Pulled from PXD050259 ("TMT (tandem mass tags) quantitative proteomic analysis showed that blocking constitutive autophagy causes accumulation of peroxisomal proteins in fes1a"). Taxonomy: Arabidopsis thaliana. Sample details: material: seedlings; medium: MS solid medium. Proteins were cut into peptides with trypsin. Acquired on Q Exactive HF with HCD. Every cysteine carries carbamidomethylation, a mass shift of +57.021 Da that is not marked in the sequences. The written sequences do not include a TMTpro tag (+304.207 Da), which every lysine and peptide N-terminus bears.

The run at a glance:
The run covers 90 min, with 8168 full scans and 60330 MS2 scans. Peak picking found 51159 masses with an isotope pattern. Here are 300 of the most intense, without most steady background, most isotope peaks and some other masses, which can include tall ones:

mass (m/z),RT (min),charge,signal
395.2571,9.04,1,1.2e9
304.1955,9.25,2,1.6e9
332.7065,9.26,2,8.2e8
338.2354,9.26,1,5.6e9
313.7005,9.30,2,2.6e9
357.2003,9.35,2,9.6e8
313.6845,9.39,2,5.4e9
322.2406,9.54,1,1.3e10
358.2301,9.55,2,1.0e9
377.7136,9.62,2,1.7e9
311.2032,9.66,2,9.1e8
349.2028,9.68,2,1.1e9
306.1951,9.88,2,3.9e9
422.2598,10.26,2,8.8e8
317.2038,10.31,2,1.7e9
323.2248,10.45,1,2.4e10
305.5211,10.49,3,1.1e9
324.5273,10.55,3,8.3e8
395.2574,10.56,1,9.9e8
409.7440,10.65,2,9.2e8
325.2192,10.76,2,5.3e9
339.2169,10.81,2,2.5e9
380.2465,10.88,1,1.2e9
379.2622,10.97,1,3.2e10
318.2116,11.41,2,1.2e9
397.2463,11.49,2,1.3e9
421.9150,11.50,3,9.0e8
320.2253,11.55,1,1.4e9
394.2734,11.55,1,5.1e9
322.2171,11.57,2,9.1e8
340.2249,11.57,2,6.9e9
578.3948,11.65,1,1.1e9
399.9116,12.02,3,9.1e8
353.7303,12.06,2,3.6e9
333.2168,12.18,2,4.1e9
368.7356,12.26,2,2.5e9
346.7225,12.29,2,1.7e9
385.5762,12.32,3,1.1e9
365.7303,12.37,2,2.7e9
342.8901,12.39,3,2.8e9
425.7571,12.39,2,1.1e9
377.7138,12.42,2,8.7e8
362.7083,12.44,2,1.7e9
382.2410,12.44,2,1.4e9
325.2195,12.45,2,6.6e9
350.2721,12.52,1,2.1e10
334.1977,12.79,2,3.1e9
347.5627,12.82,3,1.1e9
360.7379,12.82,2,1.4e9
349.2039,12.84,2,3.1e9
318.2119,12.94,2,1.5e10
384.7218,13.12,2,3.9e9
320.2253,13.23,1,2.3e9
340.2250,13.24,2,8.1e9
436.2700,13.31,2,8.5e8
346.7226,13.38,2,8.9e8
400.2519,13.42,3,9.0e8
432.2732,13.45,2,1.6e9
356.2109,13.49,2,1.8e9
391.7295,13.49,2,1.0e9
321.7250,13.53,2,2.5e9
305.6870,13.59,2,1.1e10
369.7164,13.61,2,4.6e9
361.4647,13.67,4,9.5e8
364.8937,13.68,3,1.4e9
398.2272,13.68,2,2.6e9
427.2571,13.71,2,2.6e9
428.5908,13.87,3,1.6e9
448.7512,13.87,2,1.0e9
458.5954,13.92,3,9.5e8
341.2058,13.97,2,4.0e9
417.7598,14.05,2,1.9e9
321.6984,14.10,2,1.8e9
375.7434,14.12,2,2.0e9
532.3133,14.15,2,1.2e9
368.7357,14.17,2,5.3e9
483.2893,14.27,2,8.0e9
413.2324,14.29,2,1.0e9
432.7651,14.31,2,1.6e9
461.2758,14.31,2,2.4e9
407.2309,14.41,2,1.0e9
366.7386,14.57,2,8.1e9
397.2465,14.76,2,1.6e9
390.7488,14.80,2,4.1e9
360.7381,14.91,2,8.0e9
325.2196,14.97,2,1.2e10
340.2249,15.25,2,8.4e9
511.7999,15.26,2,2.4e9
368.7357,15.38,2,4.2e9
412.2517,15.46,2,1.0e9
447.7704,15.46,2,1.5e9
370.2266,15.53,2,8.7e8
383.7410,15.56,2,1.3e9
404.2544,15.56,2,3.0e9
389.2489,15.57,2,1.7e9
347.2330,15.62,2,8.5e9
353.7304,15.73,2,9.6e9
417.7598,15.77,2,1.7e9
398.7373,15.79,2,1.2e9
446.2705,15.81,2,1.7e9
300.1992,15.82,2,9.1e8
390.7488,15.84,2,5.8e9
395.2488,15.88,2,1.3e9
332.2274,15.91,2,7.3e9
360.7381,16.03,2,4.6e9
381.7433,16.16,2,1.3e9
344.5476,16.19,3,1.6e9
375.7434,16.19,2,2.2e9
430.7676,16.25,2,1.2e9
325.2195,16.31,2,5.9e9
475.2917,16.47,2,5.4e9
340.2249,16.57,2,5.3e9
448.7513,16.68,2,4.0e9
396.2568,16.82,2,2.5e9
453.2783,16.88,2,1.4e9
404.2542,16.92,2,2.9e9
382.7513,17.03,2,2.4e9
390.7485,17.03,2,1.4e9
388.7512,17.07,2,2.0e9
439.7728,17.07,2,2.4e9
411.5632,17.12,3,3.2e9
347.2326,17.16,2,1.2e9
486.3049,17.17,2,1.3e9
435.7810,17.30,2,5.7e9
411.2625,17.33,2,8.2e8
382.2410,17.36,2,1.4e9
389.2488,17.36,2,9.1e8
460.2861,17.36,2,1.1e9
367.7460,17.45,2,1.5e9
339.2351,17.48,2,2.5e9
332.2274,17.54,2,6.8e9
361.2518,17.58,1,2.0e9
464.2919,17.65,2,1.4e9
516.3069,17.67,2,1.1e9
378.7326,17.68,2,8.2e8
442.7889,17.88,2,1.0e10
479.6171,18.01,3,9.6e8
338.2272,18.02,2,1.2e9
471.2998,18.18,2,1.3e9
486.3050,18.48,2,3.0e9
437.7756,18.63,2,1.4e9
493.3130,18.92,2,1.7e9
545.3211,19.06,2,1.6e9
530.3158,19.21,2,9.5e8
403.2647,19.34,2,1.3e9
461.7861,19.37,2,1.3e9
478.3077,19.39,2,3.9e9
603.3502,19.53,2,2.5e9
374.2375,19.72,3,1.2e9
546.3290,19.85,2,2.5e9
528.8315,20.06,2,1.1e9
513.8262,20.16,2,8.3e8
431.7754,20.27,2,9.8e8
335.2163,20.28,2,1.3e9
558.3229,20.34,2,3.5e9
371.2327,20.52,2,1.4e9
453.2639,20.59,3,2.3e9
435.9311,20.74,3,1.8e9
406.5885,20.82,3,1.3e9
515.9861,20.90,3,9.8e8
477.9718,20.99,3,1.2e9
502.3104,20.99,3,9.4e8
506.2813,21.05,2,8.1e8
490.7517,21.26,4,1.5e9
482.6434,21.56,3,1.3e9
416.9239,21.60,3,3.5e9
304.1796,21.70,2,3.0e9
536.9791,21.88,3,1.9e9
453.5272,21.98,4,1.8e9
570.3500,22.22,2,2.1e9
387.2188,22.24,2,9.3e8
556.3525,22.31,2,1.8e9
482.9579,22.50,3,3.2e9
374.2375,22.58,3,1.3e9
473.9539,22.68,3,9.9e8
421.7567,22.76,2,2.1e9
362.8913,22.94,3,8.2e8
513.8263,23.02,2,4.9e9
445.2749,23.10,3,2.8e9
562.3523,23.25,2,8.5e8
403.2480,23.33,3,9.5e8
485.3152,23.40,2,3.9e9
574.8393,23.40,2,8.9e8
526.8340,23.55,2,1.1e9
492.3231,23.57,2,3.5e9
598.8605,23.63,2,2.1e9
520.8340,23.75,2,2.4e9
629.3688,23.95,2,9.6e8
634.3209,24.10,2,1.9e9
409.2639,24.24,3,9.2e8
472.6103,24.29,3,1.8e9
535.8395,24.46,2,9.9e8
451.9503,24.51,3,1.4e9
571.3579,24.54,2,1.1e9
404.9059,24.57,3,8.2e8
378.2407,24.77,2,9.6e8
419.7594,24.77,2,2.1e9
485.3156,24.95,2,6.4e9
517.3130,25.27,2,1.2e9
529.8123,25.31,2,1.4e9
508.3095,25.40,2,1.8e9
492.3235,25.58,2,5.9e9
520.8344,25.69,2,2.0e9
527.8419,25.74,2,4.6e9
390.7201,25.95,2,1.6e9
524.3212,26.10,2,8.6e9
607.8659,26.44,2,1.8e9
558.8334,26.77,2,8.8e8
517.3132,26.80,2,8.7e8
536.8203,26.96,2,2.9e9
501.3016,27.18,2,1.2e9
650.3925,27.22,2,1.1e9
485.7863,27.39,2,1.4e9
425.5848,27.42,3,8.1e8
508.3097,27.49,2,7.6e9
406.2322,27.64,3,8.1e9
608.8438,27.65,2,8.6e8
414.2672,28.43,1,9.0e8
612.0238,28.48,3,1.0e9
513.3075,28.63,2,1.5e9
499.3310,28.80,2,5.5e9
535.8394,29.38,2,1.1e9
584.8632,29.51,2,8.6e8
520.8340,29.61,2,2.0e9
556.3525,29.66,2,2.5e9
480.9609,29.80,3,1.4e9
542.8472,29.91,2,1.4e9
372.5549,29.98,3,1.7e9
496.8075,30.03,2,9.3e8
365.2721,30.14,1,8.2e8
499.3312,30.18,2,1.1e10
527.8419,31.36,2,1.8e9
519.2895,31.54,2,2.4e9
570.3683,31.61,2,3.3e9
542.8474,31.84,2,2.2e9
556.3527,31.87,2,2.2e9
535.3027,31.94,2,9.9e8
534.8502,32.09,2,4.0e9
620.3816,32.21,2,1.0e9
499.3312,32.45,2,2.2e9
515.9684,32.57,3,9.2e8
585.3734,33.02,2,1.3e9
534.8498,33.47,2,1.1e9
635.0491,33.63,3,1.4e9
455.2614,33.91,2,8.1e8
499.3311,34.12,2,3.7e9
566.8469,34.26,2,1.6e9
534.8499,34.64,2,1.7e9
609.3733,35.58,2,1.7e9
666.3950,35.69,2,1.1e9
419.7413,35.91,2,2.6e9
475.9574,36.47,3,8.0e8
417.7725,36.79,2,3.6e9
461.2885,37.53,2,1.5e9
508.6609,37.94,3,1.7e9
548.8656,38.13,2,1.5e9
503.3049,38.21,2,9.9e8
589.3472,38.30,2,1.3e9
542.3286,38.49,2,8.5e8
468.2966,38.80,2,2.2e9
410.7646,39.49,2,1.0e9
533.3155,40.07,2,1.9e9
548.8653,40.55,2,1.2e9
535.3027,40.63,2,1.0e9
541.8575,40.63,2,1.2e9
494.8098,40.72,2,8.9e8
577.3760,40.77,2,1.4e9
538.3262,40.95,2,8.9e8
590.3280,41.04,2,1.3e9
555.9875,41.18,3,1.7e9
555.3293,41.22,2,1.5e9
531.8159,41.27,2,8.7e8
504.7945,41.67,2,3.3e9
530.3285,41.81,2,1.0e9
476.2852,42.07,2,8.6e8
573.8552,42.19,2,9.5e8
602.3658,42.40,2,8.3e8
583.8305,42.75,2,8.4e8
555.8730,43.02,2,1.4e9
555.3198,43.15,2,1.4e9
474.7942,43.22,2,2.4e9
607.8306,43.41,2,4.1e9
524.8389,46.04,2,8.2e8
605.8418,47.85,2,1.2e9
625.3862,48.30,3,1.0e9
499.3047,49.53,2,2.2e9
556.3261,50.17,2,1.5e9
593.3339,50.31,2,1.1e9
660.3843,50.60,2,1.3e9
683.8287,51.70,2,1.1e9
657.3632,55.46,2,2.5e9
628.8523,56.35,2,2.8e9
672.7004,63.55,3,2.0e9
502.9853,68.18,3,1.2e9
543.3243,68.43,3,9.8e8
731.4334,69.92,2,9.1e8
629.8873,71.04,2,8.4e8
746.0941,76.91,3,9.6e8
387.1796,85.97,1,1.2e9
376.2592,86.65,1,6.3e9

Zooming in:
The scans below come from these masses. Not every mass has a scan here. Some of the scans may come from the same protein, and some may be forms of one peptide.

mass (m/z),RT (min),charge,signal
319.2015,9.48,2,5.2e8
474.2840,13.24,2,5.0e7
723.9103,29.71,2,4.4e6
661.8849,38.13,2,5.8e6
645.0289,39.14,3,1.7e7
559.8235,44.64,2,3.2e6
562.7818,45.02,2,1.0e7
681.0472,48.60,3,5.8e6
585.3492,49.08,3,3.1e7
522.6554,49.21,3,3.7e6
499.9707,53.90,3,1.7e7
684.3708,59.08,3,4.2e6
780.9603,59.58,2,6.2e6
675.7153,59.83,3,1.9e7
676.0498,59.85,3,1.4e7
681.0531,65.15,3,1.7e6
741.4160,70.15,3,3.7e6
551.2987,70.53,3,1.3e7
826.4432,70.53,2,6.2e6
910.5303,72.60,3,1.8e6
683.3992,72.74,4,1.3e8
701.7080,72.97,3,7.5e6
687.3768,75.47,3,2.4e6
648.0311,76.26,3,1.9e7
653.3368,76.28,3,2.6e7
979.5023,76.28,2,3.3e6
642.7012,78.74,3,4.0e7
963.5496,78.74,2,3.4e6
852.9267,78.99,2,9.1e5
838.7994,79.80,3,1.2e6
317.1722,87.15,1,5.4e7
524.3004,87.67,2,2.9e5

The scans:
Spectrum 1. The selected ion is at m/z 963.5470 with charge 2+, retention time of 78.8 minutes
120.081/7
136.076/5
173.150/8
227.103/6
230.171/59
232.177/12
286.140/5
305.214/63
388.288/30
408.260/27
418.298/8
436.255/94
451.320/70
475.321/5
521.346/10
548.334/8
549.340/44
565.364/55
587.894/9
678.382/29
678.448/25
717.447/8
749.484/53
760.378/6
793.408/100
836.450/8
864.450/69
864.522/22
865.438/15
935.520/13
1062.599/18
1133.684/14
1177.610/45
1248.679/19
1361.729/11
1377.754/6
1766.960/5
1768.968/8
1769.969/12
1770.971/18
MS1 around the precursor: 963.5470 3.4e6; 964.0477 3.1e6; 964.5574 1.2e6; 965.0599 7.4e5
Plausible peptides:
1) MIEDAVVDALNK (confidence 0.99)
From: 3-isopropylmalate dehydrogenase 3, chloroplastic (IMDH3, Q9SA14)
Labelled peaks: 793.408 = b4, 436.255 = b1, 451.320 = y1, 864.450 = b5, 305.214 = cleaved tag, 565.364 = y2, 749.484 = y4, 1177.610 = b8, 549.340 = b2, 678.382 = b3, 408.260 = a1, 678.448 = y3, 1133.684 = y8, 1361.729 = b10, 521.346 = a2, 548.334 = y2-NH3, 836.450 = a5, 1377.754 = y10, 286.140 = int. DAV

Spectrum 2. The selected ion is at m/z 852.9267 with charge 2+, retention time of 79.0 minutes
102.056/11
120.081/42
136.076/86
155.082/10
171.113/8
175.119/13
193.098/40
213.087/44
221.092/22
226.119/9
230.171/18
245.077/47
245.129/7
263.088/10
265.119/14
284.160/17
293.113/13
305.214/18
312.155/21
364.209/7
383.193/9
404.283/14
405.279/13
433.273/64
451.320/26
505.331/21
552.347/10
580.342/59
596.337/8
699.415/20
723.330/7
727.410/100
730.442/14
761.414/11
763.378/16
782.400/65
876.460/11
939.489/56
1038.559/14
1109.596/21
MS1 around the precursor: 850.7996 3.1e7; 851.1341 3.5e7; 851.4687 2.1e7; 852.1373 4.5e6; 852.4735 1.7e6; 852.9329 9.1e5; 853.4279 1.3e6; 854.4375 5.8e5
Plausible peptides:
1) QFFPDVAIGYED (confidence 0.99)
From: Spermidine synthase 1 (SPDSYN1, Q9ZUB3)
Labelled peaks: 727.410 = b3, 136.076 = imm(Y), 433.273 = b1, 580.342 = b2, 939.489 = b5, 245.077 = y2-H2O, 213.087 = int. PD, 120.081 = imm(F), 193.098 = int. GY-CO, 221.092 = int. GY, 1109.596 = b7, 312.155 = int. PDV, 699.415 = a3, 305.214 = cleaved tag, 1038.559 = b6, 265.119 = int. YE-CO, 293.113 = int. YE, 405.279 = a1, 102.056 = imm(E), 263.088 = y2, 552.347 = a2, 383.193 = int. PDVA, 171.113 = int. VA, 245.129 = int. FP

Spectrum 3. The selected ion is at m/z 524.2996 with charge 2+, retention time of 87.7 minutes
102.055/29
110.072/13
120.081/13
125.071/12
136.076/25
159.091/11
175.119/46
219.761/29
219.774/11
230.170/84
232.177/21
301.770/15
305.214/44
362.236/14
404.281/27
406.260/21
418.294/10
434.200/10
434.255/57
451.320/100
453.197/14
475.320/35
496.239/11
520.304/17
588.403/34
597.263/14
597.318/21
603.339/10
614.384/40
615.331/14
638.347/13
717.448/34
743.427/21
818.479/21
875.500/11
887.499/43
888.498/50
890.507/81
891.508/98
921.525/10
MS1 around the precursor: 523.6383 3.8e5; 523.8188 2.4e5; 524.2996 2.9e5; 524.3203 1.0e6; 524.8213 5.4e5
Plausible peptides: unassigned

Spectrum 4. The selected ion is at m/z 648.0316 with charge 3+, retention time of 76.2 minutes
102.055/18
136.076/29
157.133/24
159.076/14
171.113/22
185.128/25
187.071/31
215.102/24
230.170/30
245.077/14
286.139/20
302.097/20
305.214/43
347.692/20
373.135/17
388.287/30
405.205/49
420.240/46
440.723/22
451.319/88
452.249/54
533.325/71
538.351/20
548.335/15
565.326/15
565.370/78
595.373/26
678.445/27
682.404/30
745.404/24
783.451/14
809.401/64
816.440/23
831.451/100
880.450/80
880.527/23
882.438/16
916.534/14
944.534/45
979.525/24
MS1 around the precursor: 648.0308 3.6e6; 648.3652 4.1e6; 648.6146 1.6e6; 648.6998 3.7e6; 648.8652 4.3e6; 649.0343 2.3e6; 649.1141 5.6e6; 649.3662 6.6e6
Relative to scan 1, the neutral mass is about 15.99 Da heavier. Recurring here: that scan's y1, y2 and y3. Moved by the same mass: that scan's b1 to 452.249, b2 to 565.326, b4 to 809.401, b5 to 880.450.
Plausible peptides:
1) M[+15.9949]IEDAVVDALNK (confidence 0.99)
From: 3-isopropylmalate dehydrogenase 3, chloroplastic (IMDH3, Q9SA14)
Labelled peaks: 451.319 = y1, 880.450 = b5, 565.370 = y2, 809.401 = b4, 452.249 = b1, 305.214 = cleaved tag, 678.445 = y3, 745.404 = b4-CH4SO, 979.525 = b6, 816.440 = b5-CH4SO, 286.139 = int. DAV, 102.055 = imm(E), 548.335 = y2-NH3, 565.326 = b2
Likely also present: DIPSGGIIALADADVPTSGSK/4 at m/z 648.86, with 533.325 = b2, 538.351 = y2, 595.373 = y3, 682.404 = y4, 783.451 = y5, 831.451 = b6, 944.534 = b7

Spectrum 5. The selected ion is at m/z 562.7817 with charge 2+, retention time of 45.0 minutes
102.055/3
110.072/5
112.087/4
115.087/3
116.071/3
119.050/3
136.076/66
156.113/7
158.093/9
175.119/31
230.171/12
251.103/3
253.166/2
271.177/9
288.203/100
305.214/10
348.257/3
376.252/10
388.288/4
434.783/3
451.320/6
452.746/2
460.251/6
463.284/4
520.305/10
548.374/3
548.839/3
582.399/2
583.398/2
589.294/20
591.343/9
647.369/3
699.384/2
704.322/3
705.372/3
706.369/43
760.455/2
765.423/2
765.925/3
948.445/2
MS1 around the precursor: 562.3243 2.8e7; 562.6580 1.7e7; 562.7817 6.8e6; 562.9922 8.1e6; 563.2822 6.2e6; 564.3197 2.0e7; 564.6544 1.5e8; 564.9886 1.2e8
Plausible peptides: no confident match

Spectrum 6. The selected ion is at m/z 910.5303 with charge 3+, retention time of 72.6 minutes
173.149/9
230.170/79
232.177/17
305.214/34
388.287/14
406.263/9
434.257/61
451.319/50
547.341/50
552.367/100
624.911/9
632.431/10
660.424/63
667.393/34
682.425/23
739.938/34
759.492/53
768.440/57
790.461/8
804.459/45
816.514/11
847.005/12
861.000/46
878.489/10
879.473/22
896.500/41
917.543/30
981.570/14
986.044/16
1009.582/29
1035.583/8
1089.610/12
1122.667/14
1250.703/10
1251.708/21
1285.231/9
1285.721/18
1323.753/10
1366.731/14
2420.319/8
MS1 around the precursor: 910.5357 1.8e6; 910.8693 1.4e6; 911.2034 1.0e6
Plausible peptides:
1) ELLVGKDDELLQTDTK (confidence 0.99)
From: Uncharacterized protein At5g02240 (At5g02240, Q94EG6)
Labelled peaks: 552.367 = y2, 660.424 = b3, 434.257 = b1, 768.440 = y4, 759.492 = b4, 451.319 = y1, 547.341 = b2, 861.000 = b10++, 804.459 = b9++, 896.500 = y5, 667.393 = y3, 305.214 = cleaved tag, 739.938 = b8++, 917.543 = b11++, 1009.582 = y6, 682.425 = b7++, 879.473 = y5-NH3, 1251.708 = y8, 986.044 = y12++, 981.570 = b12++, 1122.667 = y7, 1366.731 = y9, 1089.610 = b14++, 816.514 = b5, 878.489 = y5-H2O, 632.431 = a3, 624.911 = b6++, 406.263 = a1, 1035.583 = y13++

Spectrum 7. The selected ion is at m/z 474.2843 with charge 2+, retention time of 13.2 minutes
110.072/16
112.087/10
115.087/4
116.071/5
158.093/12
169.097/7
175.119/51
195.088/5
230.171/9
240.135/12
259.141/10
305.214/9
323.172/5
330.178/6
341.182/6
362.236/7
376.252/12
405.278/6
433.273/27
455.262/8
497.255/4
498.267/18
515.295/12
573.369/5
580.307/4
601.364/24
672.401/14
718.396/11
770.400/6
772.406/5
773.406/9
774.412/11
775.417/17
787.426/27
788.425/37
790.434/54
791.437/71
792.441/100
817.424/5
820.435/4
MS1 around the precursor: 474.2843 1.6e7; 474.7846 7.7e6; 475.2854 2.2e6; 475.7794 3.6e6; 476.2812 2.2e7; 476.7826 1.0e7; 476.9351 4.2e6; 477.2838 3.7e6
Plausible peptides:
1) GAPAATR (confidence 0.99)
From: DEAD-box ATP-dependent RNA helicase 38 (RH38, Q93ZG7)
Labelled peaks: 175.119 = y1, 433.273 = b2, 601.364 = b4, 498.267 = y5-NH3, 672.401 = b5, 158.093 = y1-NH3, 515.295 = y5, 240.135 = int. APA, 112.087 = imm(R-NH3), 259.141 = y2-NH3, 305.214 = cleaved tag, 362.236 = b1, 341.182 = int. PAAT, 405.278 = a2, 330.178 = y3-NH3, 573.369 = a4

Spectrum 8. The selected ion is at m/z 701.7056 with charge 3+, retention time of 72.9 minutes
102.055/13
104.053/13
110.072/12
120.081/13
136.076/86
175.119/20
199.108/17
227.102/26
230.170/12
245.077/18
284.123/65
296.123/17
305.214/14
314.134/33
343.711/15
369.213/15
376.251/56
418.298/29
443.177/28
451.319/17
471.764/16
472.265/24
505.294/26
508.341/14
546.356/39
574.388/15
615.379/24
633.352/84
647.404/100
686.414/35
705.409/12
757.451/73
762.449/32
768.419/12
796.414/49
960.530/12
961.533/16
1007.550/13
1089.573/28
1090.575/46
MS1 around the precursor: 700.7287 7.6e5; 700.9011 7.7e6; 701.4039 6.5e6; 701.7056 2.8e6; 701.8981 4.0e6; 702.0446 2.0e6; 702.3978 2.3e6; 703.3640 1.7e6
Plausible peptides:
1) AEQYLADSGTPYTIIR selected as M+1 (confidence 0.85)
From: Uncharacterized protein At5g02240 (At5g02240, Q94EG6)
Labelled peaks: 136.076 = imm(Y), 633.352 = b3, 376.251 = b1, 796.414 = b4, 762.449 = y6, 505.294 = b2, 175.119 = y1, 305.214 = cleaved tag, 102.055 = imm(E), 1007.550 = y9, 768.419 = a4

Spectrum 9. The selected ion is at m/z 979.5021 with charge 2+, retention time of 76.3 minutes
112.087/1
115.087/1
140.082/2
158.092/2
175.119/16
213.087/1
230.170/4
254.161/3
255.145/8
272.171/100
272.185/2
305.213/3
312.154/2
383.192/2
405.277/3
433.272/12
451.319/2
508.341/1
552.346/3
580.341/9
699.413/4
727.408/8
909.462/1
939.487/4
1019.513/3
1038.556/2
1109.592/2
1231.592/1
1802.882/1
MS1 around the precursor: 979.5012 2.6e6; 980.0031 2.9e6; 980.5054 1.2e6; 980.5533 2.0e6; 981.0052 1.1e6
Relative to scan 2, this peptide measures about 253.15 Da heavier. Recurring here: that scan's b1, b2, b3, b5, b6 and b7.
Plausible peptides:
1) QFFPDVAIGYEDPR (confidence 0.99)
From: Spermidine synthase 1 (SPDSYN1, Q9ZUB3)
Labelled peaks: 272.171 = y2, 175.119 = y1, 433.272 = b1, 580.341 = b2, 727.408 = b3, 255.145 = y2-NH3, 699.413 = a3, 939.487 = b5, 405.277 = a1, 305.213 = cleaved tag, 552.346 = a2, 1019.513 = y9, 254.161 = y2-H2O, 383.192 = int. PDVA, 1109.592 = b7, 158.092 = y1-NH3, 1038.556 = b6, 312.154 = int. PDV, 112.087 = imm(R-NH3), 1231.592 = y11, 213.087 = int. PD

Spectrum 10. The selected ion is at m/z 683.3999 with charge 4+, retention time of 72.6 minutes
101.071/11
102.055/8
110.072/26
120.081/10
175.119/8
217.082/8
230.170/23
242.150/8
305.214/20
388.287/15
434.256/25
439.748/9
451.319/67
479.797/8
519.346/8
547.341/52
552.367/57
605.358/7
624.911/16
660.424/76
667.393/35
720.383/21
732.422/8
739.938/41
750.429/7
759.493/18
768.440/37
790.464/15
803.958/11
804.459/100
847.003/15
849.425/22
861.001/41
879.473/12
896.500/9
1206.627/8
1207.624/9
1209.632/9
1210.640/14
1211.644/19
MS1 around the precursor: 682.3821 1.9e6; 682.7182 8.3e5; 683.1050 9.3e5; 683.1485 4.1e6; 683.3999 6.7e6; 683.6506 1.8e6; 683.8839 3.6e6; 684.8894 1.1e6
Plausible peptides:
1) ELLVGKDDELLQTDTK selected as M+1 (confidence 0.99)
From: Uncharacterized protein At5g02240 (At5g02240, Q94EG6)
Labelled peaks: 804.459 = b9++, 660.424 = b3, 451.319 = y1, 552.367 = y2, 547.341 = b2, 739.938 = b8++, 861.001 = b10++, 768.440 = y4, 667.393 = y3, 434.256 = b1, 720.383 = int. GKDD, 305.214 = cleaved tag, 759.493 = b4, 624.911 = b6++, 879.473 = y5-NH3, 101.071 = imm(Q), 439.748 = y5-H2O++, 896.500 = y5, 242.150 = int. LQ, 217.082 = int. TD, 102.055 = imm(E), 519.346 = a2, 750.429 = y4-H2O, 605.358 = int. GKD

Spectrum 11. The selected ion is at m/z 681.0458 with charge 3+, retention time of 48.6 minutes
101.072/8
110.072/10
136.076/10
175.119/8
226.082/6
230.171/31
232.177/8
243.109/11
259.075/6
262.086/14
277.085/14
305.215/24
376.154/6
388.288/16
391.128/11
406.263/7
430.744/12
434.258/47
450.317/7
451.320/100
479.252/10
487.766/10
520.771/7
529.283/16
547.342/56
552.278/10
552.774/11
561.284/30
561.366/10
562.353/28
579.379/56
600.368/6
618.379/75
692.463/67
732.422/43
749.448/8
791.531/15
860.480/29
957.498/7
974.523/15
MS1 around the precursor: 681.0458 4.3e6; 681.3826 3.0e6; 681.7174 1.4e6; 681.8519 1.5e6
Plausible peptides:
1) ELANQNM[+15.9949]EVLQK (confidence 0.99)
From: DEAD-box ATP-dependent RNA helicase 38 (RH38, Q93ZG7)
Labelled peaks: 451.320 = y1, 618.379 = b3, 692.463 = y3, 579.379 = y2, 547.342 = b2, 434.258 = b1, 732.422 = b4, 860.480 = b5, 562.353 = y2-NH3, 305.215 = cleaved tag, 791.531 = y4, 974.523 = b6, 277.085 = int. M[+15.9949]E, 262.086 = int. NM[+15.9949], 243.109 = int. NQ, 391.128 = int. NM[+15.9949]E, 561.366 = y2-H2O, 101.072 = imm(Q), 406.263 = a1, 957.498 = b6-NH3, 376.154 = int. M[+15.9949]EV, 600.368 = b3-H2O, 259.075 = int. M[+15.9949]E-H2O

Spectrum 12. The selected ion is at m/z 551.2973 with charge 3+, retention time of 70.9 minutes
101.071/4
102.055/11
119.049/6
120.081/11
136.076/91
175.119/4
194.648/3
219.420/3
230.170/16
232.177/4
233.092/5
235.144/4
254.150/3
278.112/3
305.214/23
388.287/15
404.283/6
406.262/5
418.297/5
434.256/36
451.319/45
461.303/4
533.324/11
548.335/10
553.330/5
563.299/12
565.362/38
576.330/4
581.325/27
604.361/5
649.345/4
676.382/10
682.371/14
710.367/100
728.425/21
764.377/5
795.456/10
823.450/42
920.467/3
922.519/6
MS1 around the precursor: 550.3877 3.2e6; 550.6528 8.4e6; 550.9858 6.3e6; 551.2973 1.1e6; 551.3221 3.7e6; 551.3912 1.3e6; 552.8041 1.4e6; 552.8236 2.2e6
Plausible peptides:
1) EVAQGVDMMIVR (confidence 0.90)
From: 3-isopropylmalate dehydrogenase 3, chloroplastic (IMDH3, Q9SA14)
Labelled peaks: 434.256 = b1, 305.214 = cleaved tag, 102.055 = imm(E), 533.324 = b2, 604.361 = b3, 406.262 = a1, 764.377 = y6, 101.071 = imm(Q), 649.345 = y5, 175.119 = y1, 920.467 = y8

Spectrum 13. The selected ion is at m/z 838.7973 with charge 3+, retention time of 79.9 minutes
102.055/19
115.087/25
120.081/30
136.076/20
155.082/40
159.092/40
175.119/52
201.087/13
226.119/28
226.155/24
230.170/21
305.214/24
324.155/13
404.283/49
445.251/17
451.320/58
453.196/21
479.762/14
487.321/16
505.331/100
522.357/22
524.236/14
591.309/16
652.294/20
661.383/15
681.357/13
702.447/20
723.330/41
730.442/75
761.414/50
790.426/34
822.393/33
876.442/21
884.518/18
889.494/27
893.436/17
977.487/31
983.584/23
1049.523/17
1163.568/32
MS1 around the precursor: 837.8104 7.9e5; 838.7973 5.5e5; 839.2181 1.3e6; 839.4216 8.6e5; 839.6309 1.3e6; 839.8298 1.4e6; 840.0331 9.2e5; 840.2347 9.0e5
Plausible peptides:
1) ADVAEVCIQALLFEEAK (confidence 0.90)
From: Uncharacterized protein At5g02240 (At5g02240, Q94EG6)
Labelled peaks: 505.331 = y2-NH3, 451.320 = y1, 790.426 = b5, 120.081 = imm(F), 889.494 = b6, 305.214 = cleaved tag, 522.357 = y2, 102.055 = imm(E), 1049.523 = b7, 661.383 = b4

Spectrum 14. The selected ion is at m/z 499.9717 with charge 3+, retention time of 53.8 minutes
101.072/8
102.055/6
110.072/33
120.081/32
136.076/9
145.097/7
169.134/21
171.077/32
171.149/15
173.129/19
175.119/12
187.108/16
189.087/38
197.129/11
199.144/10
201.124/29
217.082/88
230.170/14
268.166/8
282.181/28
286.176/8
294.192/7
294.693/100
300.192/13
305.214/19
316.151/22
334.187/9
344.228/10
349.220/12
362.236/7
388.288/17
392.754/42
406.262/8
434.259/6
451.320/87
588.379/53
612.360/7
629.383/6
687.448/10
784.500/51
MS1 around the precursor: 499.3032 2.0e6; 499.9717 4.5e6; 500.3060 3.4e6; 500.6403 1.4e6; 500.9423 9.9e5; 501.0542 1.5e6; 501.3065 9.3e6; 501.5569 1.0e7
Plausible peptides: no peptide assigned

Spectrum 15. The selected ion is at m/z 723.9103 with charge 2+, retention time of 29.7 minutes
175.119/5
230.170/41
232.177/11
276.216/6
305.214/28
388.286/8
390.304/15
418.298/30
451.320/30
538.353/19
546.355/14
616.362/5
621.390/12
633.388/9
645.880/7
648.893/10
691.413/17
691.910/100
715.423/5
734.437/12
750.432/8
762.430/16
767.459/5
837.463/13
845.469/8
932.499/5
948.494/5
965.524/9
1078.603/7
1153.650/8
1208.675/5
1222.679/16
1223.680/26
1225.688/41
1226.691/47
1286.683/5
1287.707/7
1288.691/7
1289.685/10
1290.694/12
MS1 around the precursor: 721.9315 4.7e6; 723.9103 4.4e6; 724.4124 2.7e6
Plausible peptides:
1) LQSEM[+15.9949]SK (confidence 0.99)
From: Serine hydroxymethyltransferase 2, mitochondrial (SHM2, Q94C74)
Labelled peaks: 691.910 = p-CH4SO++, 451.320 = y1, 418.298 = b1, 305.214 = cleaved tag, 538.353 = y2, 762.430 = b4, 390.304 = a1, 546.355 = b2, 837.463 = y5-CH4SO, 621.390 = y3-CH4SO, 734.437 = a4, 965.524 = y6-CH4SO, 633.388 = b3, 845.469 = b5-CH4SO, 750.432 = y4-CH4SO, 616.362 = b3-NH3, 932.499 = b6-CH4SO

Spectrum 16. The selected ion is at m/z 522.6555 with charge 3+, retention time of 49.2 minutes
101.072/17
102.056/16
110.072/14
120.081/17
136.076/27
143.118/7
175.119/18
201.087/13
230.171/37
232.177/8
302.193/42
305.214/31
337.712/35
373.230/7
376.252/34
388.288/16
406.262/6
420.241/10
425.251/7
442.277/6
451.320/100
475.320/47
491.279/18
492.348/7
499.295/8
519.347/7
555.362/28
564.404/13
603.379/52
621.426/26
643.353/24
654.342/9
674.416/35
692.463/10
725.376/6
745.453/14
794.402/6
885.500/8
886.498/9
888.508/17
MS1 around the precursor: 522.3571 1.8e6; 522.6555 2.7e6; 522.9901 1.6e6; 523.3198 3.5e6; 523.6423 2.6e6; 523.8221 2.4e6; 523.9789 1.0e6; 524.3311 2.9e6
Plausible peptides:
1) AVQAAEAGIK (confidence 0.99)
From: T27G7.21 (Q9SJE0)
Labelled peaks: 451.320 = y1, 603.379 = b3, 475.320 = b2, 674.416 = b4, 376.252 = b1, 305.214 = cleaved tag, 621.426 = y3, 101.072 = imm(Q), 102.056 = imm(E), 745.453 = b5, 201.087 = int. AE, 564.404 = y2, 692.463 = y4

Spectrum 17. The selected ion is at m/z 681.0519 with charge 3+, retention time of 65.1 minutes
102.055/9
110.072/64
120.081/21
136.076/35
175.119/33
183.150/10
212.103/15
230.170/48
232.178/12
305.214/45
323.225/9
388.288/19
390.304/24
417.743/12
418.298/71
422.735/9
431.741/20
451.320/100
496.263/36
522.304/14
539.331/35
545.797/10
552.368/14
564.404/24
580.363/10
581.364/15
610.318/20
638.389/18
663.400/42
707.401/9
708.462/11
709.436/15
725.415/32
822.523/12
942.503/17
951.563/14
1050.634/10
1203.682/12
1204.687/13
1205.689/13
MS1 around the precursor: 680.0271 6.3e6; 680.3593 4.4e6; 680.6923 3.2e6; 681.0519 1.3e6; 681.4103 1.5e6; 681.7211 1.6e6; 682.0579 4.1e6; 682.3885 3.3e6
Plausible peptides:
1) LGYSHEVELAVPPAVR (confidence 0.95)
From: Large ribosomal subunit protein uL6 alpha-beta domain-containing protein (AN1_LOCUS8203, A0A654EZ07)
Labelled peaks: 418.298 = b1, 110.072 = imm(H), 305.214 = cleaved tag, 496.263 = b6++, 136.076 = imm(Y), 539.331 = y5, 175.119 = y1, 725.415 = b4, 390.304 = a1, 610.318 = b8++, 431.741 = b5++, 638.389 = b3, 709.436 = y7, 522.304 = y5-NH3, 951.563 = y9, 822.523 = y8, 545.797 = b7++, 1050.634 = y10, 102.055 = imm(E), 422.735 = b5-H2O++, 707.401 = b4-H2O

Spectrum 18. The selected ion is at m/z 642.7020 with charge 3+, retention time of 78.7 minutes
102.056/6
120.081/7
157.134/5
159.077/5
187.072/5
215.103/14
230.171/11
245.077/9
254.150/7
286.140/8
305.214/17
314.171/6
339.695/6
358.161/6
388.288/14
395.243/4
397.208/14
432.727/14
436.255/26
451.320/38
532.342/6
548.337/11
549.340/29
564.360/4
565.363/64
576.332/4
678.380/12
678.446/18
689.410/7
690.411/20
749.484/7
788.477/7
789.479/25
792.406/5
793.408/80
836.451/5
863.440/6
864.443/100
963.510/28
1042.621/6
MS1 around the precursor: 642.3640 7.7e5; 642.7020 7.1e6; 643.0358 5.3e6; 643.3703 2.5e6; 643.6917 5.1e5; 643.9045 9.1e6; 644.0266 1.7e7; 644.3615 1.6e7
Same neutral mass as scan 1, at another charge and at about the same time. Shared peaks include that scan's b2, b3, b4, b5, y1, y2, y3 and y4.
Plausible peptides:
1) MIEDAVVDALNK (confidence 0.99)
From: 3-isopropylmalate dehydrogenase 3, chloroplastic (IMDH3, Q9SA14)
Labelled peaks: 864.443 = b5, 793.408 = b4, 565.363 = y2, 451.320 = y1, 549.340 = b2, 963.510 = b6, 436.255 = b1, 678.446 = y3, 305.214 = cleaved tag, 215.103 = int. VD, 678.380 = b3, 548.337 = y2-NH3, 245.077 = int. ED, 286.140 = int. DAV, 749.484 = y4, 358.161 = int. IED, 314.171 = int. VVD, 102.056 = imm(E), 187.072 = int. DA, 836.451 = a5, 159.077 = int. DA-CO

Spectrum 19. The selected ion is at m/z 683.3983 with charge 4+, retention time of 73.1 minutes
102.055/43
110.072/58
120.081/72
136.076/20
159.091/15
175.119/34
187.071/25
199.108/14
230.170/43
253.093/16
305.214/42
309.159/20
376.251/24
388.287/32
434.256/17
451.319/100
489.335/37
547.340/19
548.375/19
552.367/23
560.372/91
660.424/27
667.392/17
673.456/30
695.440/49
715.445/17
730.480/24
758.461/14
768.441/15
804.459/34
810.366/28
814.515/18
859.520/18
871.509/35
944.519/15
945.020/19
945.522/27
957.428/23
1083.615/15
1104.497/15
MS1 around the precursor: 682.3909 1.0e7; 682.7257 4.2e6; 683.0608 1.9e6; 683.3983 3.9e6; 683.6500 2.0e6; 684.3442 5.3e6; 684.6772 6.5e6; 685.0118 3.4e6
Plausible peptides:
1) ALALGEEPEKGPDVTQVLVR selected as M+1 (confidence 0.99)
From: Plant UBX domain-containing protein 10 (PUX10, Q9M0N1)
Labelled peaks: 560.372 = b3, 102.055 = imm(E), 305.214 = cleaved tag, 489.335 = b2, 871.509 = y13++, 175.119 = y1, 673.456 = b4, 376.251 = b1, 730.480 = b5, 859.520 = b6, 814.515 = y7, 715.445 = y6, 1083.615 = y10, 758.461 = y11++

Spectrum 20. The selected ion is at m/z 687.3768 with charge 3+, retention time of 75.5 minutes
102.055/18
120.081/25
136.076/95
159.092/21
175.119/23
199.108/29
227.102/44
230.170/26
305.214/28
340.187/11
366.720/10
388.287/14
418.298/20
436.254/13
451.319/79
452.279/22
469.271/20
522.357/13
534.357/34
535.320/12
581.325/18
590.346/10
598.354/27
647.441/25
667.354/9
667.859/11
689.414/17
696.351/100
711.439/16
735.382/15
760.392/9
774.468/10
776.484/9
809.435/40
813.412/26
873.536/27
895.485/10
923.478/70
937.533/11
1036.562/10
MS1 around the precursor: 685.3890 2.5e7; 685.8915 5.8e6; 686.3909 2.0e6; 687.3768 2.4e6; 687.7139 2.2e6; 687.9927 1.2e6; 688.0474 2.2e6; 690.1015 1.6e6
Plausible peptides:
1) FEDLNLSPELM[+15.9949]K (confidence 0.99)
From: DEAD-box ATP-dependent RNA helicase 38 (RH38, Q93ZG7)
Labelled peaks: 696.351 = b3, 451.319 = y1, 923.478 = b5, 227.102 = int. PE, 809.435 = b4, 534.357 = y2-CH4SO, 199.108 = int. PE-CO, 305.214 = cleaved tag, 598.354 = y2, 873.536 = y5-CH4SO, 120.081 = imm(F), 647.441 = y3-CH4SO, 452.279 = b1, 469.271 = y5++, 102.055 = imm(E), 581.325 = b2, 711.439 = y3, 937.533 = y5, 340.187 = int. PEL, 895.485 = a5, 1036.562 = b6, 776.484 = y4-CH4SO

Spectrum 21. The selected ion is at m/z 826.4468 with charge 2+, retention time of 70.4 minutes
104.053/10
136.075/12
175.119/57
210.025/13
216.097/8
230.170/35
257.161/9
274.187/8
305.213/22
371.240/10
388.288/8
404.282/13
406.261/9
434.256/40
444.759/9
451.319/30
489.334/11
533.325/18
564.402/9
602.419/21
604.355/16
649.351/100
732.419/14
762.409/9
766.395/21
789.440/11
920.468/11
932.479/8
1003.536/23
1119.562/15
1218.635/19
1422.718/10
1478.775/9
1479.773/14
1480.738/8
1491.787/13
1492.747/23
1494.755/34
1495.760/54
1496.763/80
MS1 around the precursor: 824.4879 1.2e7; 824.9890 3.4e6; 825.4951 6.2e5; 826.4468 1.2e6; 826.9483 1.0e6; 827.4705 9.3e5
The same neutral mass as scan 12, at another charge. Shared peaks include scan 12's b1, b2, y1, y5 and y8.
Plausible peptides:
1) EVAQGVDMMIVR (confidence 0.99)
From: 3-isopropylmalate dehydrogenase 3, chloroplastic (IMDH3, Q9SA14)
Labelled peaks: 649.351 = y5, 175.119 = y1, 434.256 = b1, 1003.536 = b7, 305.213 = cleaved tag, 1218.635 = y11, 533.325 = b2, 1119.562 = y10, 732.419 = b4, 920.468 = y8, 789.440 = b5, 104.053 = imm(M), 257.161 = y2-NH3, 406.261 = a1, 274.187 = y2

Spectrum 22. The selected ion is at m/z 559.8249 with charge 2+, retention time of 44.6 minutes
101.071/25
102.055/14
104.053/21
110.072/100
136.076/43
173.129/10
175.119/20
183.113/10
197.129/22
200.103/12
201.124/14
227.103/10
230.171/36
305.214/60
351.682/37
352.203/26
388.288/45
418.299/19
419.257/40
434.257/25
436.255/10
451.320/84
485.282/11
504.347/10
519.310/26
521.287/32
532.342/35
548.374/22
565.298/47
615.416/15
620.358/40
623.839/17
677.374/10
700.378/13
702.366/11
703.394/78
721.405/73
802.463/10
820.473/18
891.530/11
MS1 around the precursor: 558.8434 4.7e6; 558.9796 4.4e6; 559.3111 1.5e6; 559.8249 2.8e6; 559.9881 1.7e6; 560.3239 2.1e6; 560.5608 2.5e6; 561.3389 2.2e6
Plausible peptides:
1) ESVGLPGR (confidence 0.60)
From: Protein NLP2 (NLP2, Q7X9B9), if the peptide is right
Labelled peaks: 305.214 = cleaved tag, 620.358 = b3, 521.287 = b2, 434.257 = b1, 175.119 = y1, 102.055 = imm(E), 677.374 = b4

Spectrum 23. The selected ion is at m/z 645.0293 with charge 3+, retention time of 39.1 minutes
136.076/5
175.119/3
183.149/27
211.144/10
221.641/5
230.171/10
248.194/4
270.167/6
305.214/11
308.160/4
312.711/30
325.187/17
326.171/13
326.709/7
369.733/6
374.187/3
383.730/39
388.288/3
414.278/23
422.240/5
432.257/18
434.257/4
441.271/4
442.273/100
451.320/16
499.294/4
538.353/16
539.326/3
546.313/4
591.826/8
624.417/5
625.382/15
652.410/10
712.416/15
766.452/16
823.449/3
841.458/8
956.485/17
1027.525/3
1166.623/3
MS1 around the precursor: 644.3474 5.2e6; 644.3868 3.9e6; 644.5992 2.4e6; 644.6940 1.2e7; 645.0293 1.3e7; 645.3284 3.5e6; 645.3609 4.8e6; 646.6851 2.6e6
Plausible peptides:
1) HPLNPIDESSSK selected as M+1 (confidence 0.99)
From: Spermidine synthase 1 (SPDSYN1, Q9ZUB3)
Labelled peaks: 442.273 = b1, 383.730 = b4++, 183.149 = int. PL-CO, 414.278 = a1, 432.257 = b5++, 956.485 = y6, 325.187 = int. PLN, 451.320 = y1, 766.452 = b4, 538.353 = y2, 712.416 = y4, 625.382 = y3, 326.171 = int. PID, 305.214 = cleaved tag, 211.144 = int. PL, 652.410 = b3, 841.458 = y5, 326.709 = b3++, 270.167 = b2++, 624.417 = a3, 221.641 = b1++, 422.240 = int. PLNP, 546.313 = b7++, 539.326 = b2, 823.449 = y5-H2O, 1166.623 = y8

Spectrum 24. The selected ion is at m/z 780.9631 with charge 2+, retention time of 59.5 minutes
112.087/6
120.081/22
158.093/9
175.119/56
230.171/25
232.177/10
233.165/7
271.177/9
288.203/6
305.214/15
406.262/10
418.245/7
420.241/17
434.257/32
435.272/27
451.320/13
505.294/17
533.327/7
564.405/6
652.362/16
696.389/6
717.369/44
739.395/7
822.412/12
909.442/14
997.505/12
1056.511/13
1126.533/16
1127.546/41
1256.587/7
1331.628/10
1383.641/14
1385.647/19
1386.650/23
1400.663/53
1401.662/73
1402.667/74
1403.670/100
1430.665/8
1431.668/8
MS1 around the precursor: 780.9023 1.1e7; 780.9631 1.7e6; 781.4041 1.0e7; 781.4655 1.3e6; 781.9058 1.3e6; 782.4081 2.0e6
Plausible peptides:
1) DIYTAELK (confidence 0.90)
From: Ubiquitin carboxyl-terminal hydrolase 2 (UCH2, O04482)
Labelled peaks: 420.241 = b1, 305.214 = cleaved tag, 451.320 = y1, 533.327 = b2, 696.389 = b3, 564.405 = y2
Likely also present: EAFSGGGSEFLR/2 at m/z 780.90, with 175.119 = y1, 288.203 = y2, 435.272 = y3, 505.294 = b2, 652.362 = b3, 739.395 = b4, 822.412 = y8, 909.442 = y9, 1056.511 = y10, 1126.533 = b9, 1127.546 = y11

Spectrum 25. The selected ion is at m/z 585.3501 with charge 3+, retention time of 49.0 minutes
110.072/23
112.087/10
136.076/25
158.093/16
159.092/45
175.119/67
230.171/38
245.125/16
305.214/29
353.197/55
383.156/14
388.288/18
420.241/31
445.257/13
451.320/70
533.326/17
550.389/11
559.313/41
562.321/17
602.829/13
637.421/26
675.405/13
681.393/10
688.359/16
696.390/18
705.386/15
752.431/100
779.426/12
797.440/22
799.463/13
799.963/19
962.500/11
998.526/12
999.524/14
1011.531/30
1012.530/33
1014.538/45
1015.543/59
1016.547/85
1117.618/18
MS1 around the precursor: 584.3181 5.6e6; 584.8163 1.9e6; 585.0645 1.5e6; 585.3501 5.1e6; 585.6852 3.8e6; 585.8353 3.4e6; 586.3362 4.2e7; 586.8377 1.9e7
Plausible peptides:
1) REDLALDSVK (confidence 0.99)
From: DEAD-box ATP-dependent RNA helicase 38 (RH38, Q93ZG7)
Labelled peaks: 451.320 = y1, 353.197 = b3++, 559.313 = b7++, 305.214 = cleaved tag, 637.421 = y3, 1117.618 = b7, 688.359 = b3-NH3, 705.386 = b3, 445.257 = b5++, 602.829 = b8++, 550.389 = y2, 112.087 = imm(R-NH3)

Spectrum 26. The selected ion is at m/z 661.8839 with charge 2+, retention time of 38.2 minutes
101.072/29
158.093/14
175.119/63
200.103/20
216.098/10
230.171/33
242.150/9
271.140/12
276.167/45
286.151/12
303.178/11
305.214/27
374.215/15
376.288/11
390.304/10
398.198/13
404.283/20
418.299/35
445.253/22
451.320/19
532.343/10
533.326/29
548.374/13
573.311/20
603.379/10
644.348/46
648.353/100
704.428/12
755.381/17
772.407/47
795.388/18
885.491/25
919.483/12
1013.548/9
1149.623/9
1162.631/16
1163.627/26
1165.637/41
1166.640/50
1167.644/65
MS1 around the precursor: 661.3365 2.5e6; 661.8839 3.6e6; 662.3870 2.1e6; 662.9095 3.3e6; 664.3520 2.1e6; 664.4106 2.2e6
Plausible peptides:
1) VQATLTETR (confidence 0.99)
From: ER membrane protein complex subunit 7 homolog (At4g32130, Q8VY97)
Labelled peaks: 175.119 = y1, 276.167 = y2, 101.072 = imm(Q), 305.214 = cleaved tag, 404.283 = b1, 158.093 = y1-NH3, 919.483 = y8, 704.428 = b4, 376.288 = a1, 532.343 = b2, 603.379 = b3

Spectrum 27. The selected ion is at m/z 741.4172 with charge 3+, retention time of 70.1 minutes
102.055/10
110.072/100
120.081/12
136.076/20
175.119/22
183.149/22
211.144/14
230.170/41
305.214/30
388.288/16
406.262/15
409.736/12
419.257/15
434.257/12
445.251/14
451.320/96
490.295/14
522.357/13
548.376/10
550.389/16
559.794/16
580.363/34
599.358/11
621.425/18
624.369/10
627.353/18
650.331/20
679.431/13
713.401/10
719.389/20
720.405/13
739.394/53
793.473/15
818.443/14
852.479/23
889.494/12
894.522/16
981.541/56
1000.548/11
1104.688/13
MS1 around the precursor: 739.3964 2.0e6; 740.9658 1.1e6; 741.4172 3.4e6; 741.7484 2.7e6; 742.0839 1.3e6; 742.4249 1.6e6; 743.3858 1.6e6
Plausible peptides:
1) TFADLEHPLTNVEK (confidence 0.99)
From: Uncharacterized protein At2g23480 (O80464)
Labelled peaks: 110.072 = imm(H), 451.320 = y1, 739.394 = b4, 580.363 = y2, 305.214 = cleaved tag, 852.479 = b5, 183.149 = int. PL-CO, 559.794 = b7++, 894.522 = y5, 406.262 = b1, 793.473 = y4, 211.144 = int. PL, 679.431 = y3, 120.081 = imm(F), 624.369 = b3, 102.055 = imm(E)

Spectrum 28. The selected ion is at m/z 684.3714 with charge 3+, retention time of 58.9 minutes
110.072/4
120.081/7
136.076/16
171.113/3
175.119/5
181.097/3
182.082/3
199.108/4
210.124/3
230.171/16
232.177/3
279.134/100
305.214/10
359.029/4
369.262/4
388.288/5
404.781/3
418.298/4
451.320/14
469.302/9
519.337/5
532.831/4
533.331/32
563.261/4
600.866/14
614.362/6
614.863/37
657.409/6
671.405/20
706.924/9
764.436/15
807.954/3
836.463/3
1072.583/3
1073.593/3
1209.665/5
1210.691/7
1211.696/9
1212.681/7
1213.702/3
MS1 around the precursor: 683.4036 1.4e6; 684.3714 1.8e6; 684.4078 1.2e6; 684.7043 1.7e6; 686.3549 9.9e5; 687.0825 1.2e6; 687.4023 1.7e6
Plausible peptides:
1) KAEQYLADSGTPY (confidence 0.99)
From: Uncharacterized protein At5g02240 (At5g02240, Q94EG6)
Labelled peaks: 279.134 = y2, 614.863 = b5++, 533.331 = b4++, 671.405 = b6++, 136.076 = imm(Y), 764.436 = b8++, 305.214 = cleaved tag, 469.302 = b3++, 1211.696 = b5-NH3, 706.924 = b7++, 369.262 = b1++, 199.108 = int. TP, 404.781 = b2++, 182.082 = y1, 836.463 = b10++, 181.097 = int. TP-H2O, 171.113 = int. TP-CO, 807.954 = b9++

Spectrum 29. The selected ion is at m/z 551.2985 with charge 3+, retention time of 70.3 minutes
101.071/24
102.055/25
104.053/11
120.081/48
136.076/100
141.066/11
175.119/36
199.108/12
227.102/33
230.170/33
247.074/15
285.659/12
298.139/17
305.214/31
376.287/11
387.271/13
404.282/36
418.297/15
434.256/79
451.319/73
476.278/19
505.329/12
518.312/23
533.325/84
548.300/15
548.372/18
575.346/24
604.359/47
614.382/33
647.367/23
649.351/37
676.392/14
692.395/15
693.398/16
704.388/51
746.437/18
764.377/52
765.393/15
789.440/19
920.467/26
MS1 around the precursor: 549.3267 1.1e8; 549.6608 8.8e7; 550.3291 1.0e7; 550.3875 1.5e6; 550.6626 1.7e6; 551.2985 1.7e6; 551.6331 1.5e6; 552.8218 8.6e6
The same precursor as scan 12. Shared peaks include scan 12's b1, b2, b3, y1, y5, y6 and y8.
Plausible peptides:
1) EVAQGVDMMIVR (confidence 0.99)
From: 3-isopropylmalate dehydrogenase 3, chloroplastic (IMDH3, Q9SA14)
Labelled peaks: 533.325 = b2, 434.256 = b1, 764.377 = y6, 604.359 = b3, 649.351 = y5, 175.119 = y1, 305.214 = cleaved tag, 920.467 = y8, 102.055 = imm(E), 101.071 = imm(Q), 518.312 = y4, 789.440 = b5, 387.271 = y3, 505.329 = a2, 104.053 = imm(M)

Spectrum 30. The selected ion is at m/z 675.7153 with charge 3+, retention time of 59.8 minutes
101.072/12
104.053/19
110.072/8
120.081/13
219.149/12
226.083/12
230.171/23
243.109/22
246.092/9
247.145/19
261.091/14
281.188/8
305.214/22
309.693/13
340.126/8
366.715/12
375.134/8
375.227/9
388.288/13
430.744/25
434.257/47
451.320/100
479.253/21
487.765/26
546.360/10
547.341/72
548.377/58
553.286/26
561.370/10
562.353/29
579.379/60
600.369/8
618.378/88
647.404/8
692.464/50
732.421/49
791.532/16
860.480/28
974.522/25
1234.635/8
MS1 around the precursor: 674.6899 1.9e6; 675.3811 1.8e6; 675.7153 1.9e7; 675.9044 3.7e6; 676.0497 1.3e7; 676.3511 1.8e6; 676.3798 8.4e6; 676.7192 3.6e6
Compared with scan 11, the neutral mass is about 15.99 Da lighter. Shared peaks include scan 11's b3, b4, b5, b6, y1, y2, y3 and y4.
Plausible peptides:
1) ELANQNMEVLQK (confidence 0.99)
From: DEAD-box ATP-dependent RNA helicase 38 (RH38, Q93ZG7)
Labelled peaks: 451.320 = y1, 618.378 = b3, 547.341 = b2, 579.379 = y2, 692.464 = y3, 732.421 = b4, 434.257 = b1, 562.353 = y2-NH3, 860.480 = b5, 974.522 = b6, 243.109 = int. NQ, 305.214 = cleaved tag, 104.053 = imm(M), 791.532 = y4, 261.091 = int. ME, 101.072 = imm(Q), 561.370 = y2-H2O, 246.092 = int. NM, 375.134 = int. NME, 600.369 = b3-H2O

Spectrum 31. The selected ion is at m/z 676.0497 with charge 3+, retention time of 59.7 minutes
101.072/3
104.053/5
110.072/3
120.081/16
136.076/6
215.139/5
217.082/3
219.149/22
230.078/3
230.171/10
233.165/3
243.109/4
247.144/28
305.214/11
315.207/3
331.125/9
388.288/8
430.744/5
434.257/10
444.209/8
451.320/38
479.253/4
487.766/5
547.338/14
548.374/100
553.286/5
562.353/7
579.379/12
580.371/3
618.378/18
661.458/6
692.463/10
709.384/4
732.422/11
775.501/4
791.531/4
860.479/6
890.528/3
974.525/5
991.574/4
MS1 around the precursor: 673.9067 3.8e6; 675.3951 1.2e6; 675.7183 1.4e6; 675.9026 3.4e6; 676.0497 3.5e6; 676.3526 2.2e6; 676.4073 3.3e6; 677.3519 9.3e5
Plausible peptides:
1) ELANQNMEVLQK selected as M+1 (confidence 0.99)
From: DEAD-box ATP-dependent RNA helicase 38 (RH38, Q93ZG7)
Labelled peaks: 451.320 = y1, 618.378 = b3, 547.338 = b2, 579.379 = y2, 305.214 = cleaved tag, 732.422 = b4, 692.463 = y3, 434.257 = b1, 562.353 = y2-NH3, 860.479 = b5, 974.525 = b6, 104.053 = imm(M), 791.531 = y4, 101.072 = imm(Q)

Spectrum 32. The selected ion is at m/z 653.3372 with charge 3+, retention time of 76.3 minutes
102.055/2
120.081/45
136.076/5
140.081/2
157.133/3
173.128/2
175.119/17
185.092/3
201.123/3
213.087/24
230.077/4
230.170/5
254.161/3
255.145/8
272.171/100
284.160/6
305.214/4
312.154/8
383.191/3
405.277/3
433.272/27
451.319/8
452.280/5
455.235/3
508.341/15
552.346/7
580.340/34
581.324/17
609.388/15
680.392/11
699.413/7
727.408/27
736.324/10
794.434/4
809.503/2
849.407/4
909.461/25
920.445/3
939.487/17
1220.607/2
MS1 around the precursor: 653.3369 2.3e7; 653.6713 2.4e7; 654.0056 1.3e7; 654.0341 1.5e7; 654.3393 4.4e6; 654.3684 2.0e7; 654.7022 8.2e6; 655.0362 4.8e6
The same neutral mass as scan 9, in a different charge state and at about the same time. Shared peaks include that scan's b1, b2, b3, b5, y1 and y2.
Plausible peptides:
1) QFFPDVAIGYEDPR (confidence 0.99)
From: Spermidine synthase 1 (SPDSYN1, Q9ZUB3)
Labelled peaks: 272.171 = y2, 120.081 = imm(F), 580.340 = b2, 433.272 = b1, 727.408 = b3, 213.087 = int. PD, 939.487 = b5, 175.119 = y1, 736.324 = y6, 255.145 = y2-NH3, 312.154 = int. PDV, 699.413 = a3, 552.346 = a2, 136.076 = imm(Y), 305.214 = cleaved tag, 849.407 = y7, 920.445 = y8, 383.191 = int. PDVA, 405.277 = a1, 185.092 = int. PD-CO, 254.161 = y2-H2O, 102.055 = imm(E)

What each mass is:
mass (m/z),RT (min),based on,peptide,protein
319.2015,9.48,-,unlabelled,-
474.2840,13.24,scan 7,GAPAATR,RH38
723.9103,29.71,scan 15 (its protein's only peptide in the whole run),LQSEM[+15.9949]SK,SHM2 (rests on one peptide)
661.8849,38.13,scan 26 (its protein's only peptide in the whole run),VQATLTETR,At4g32130 (rests on one peptide)
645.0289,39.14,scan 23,HPLNPIDESSSK selected as M+1,SPDSYN1
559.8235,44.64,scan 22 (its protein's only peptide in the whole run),ESVGLPGR (uncertain),"NLP2, if the peptide is right (rests on one peptide)"
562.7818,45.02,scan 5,unlabelled,-
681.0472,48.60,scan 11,ELANQNM[+15.9949]EVLQK,RH38
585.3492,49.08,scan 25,REDLALDSVK,RH38
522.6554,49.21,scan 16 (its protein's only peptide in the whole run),AVQAAEAGIK,T27G7.21 (Q9SJE0) (rests on one peptide)
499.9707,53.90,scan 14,unlabelled,-
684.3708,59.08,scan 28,KAEQYLADSGTPY,At5g02240
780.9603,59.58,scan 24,DIYTAELK,UCH2
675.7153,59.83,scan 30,ELANQNMEVLQK,RH38
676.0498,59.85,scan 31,ELANQNMEVLQK selected as M+1,RH38
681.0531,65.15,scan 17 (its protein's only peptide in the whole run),LGYSHEVELAVPPAVR,Large ribosomal subunit protein uL6 alpha-beta domain-containing protein (A0A654EZ07) (rests on one peptide)
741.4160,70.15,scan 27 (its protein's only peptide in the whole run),TFADLEHPLTNVEK,Uncharacterized protein At2g23480 (O80464) (rests on one peptide)
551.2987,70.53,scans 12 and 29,EVAQGVDMMIVR,IMDH3
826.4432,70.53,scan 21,EVAQGVDMMIVR,IMDH3
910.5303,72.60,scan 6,ELLVGKDDELLQTDTK,At5g02240
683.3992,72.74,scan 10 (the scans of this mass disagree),ELLVGKDDELLQTDTK selected as M+1,At5g02240
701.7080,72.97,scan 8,AEQYLADSGTPYTIIR selected as M+1,At5g02240
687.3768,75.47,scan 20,FEDLNLSPELM[+15.9949]K,RH38
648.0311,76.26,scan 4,M[+15.9949]IEDAVVDALNK,IMDH3
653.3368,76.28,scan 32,QFFPDVAIGYEDPR,SPDSYN1
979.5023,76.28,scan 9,QFFPDVAIGYEDPR,SPDSYN1
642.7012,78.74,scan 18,MIEDAVVDALNK,IMDH3
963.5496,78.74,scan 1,MIEDAVVDALNK,IMDH3
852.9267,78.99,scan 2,QFFPDVAIGYED,SPDSYN1
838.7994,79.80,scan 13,ADVAEVCIQALLFEEAK,At5g02240
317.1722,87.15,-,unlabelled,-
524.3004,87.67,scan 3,unlabelled,-

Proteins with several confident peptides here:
- Scans 1, 4, 12, 18, 21 and 29: 2 peptides of 3-isopropylmalate dehydrogenase 3, chloroplastic (IMDH3, Q9SA14). These scans cover residues 164-175 and 359-370 of its 404 residues.
- Scans 2, 9, 23 and 32: 3 peptides of Spermidine synthase 1 (SPDSYN1, Q9ZUB3). These scans cover residues 162-175 and 291-302 of its 334 residues.
- Scans 6, 8, 10, 13 and 28: 4 peptides of Uncharacterized protein At5g02240 (At5g02240, Q94EG6). These scans cover residues 157-173, 186-201 and 206-222 of its 253 residues.
- Scans 7, 11, 20, 25, 30 and 31: 4 peptides of DEAD-box ATP-dependent RNA helicase 38 (RH38, Q93ZG7). These scans cover residues 93-104, 173-184, 203-209 and 305-314 of its 496 residues.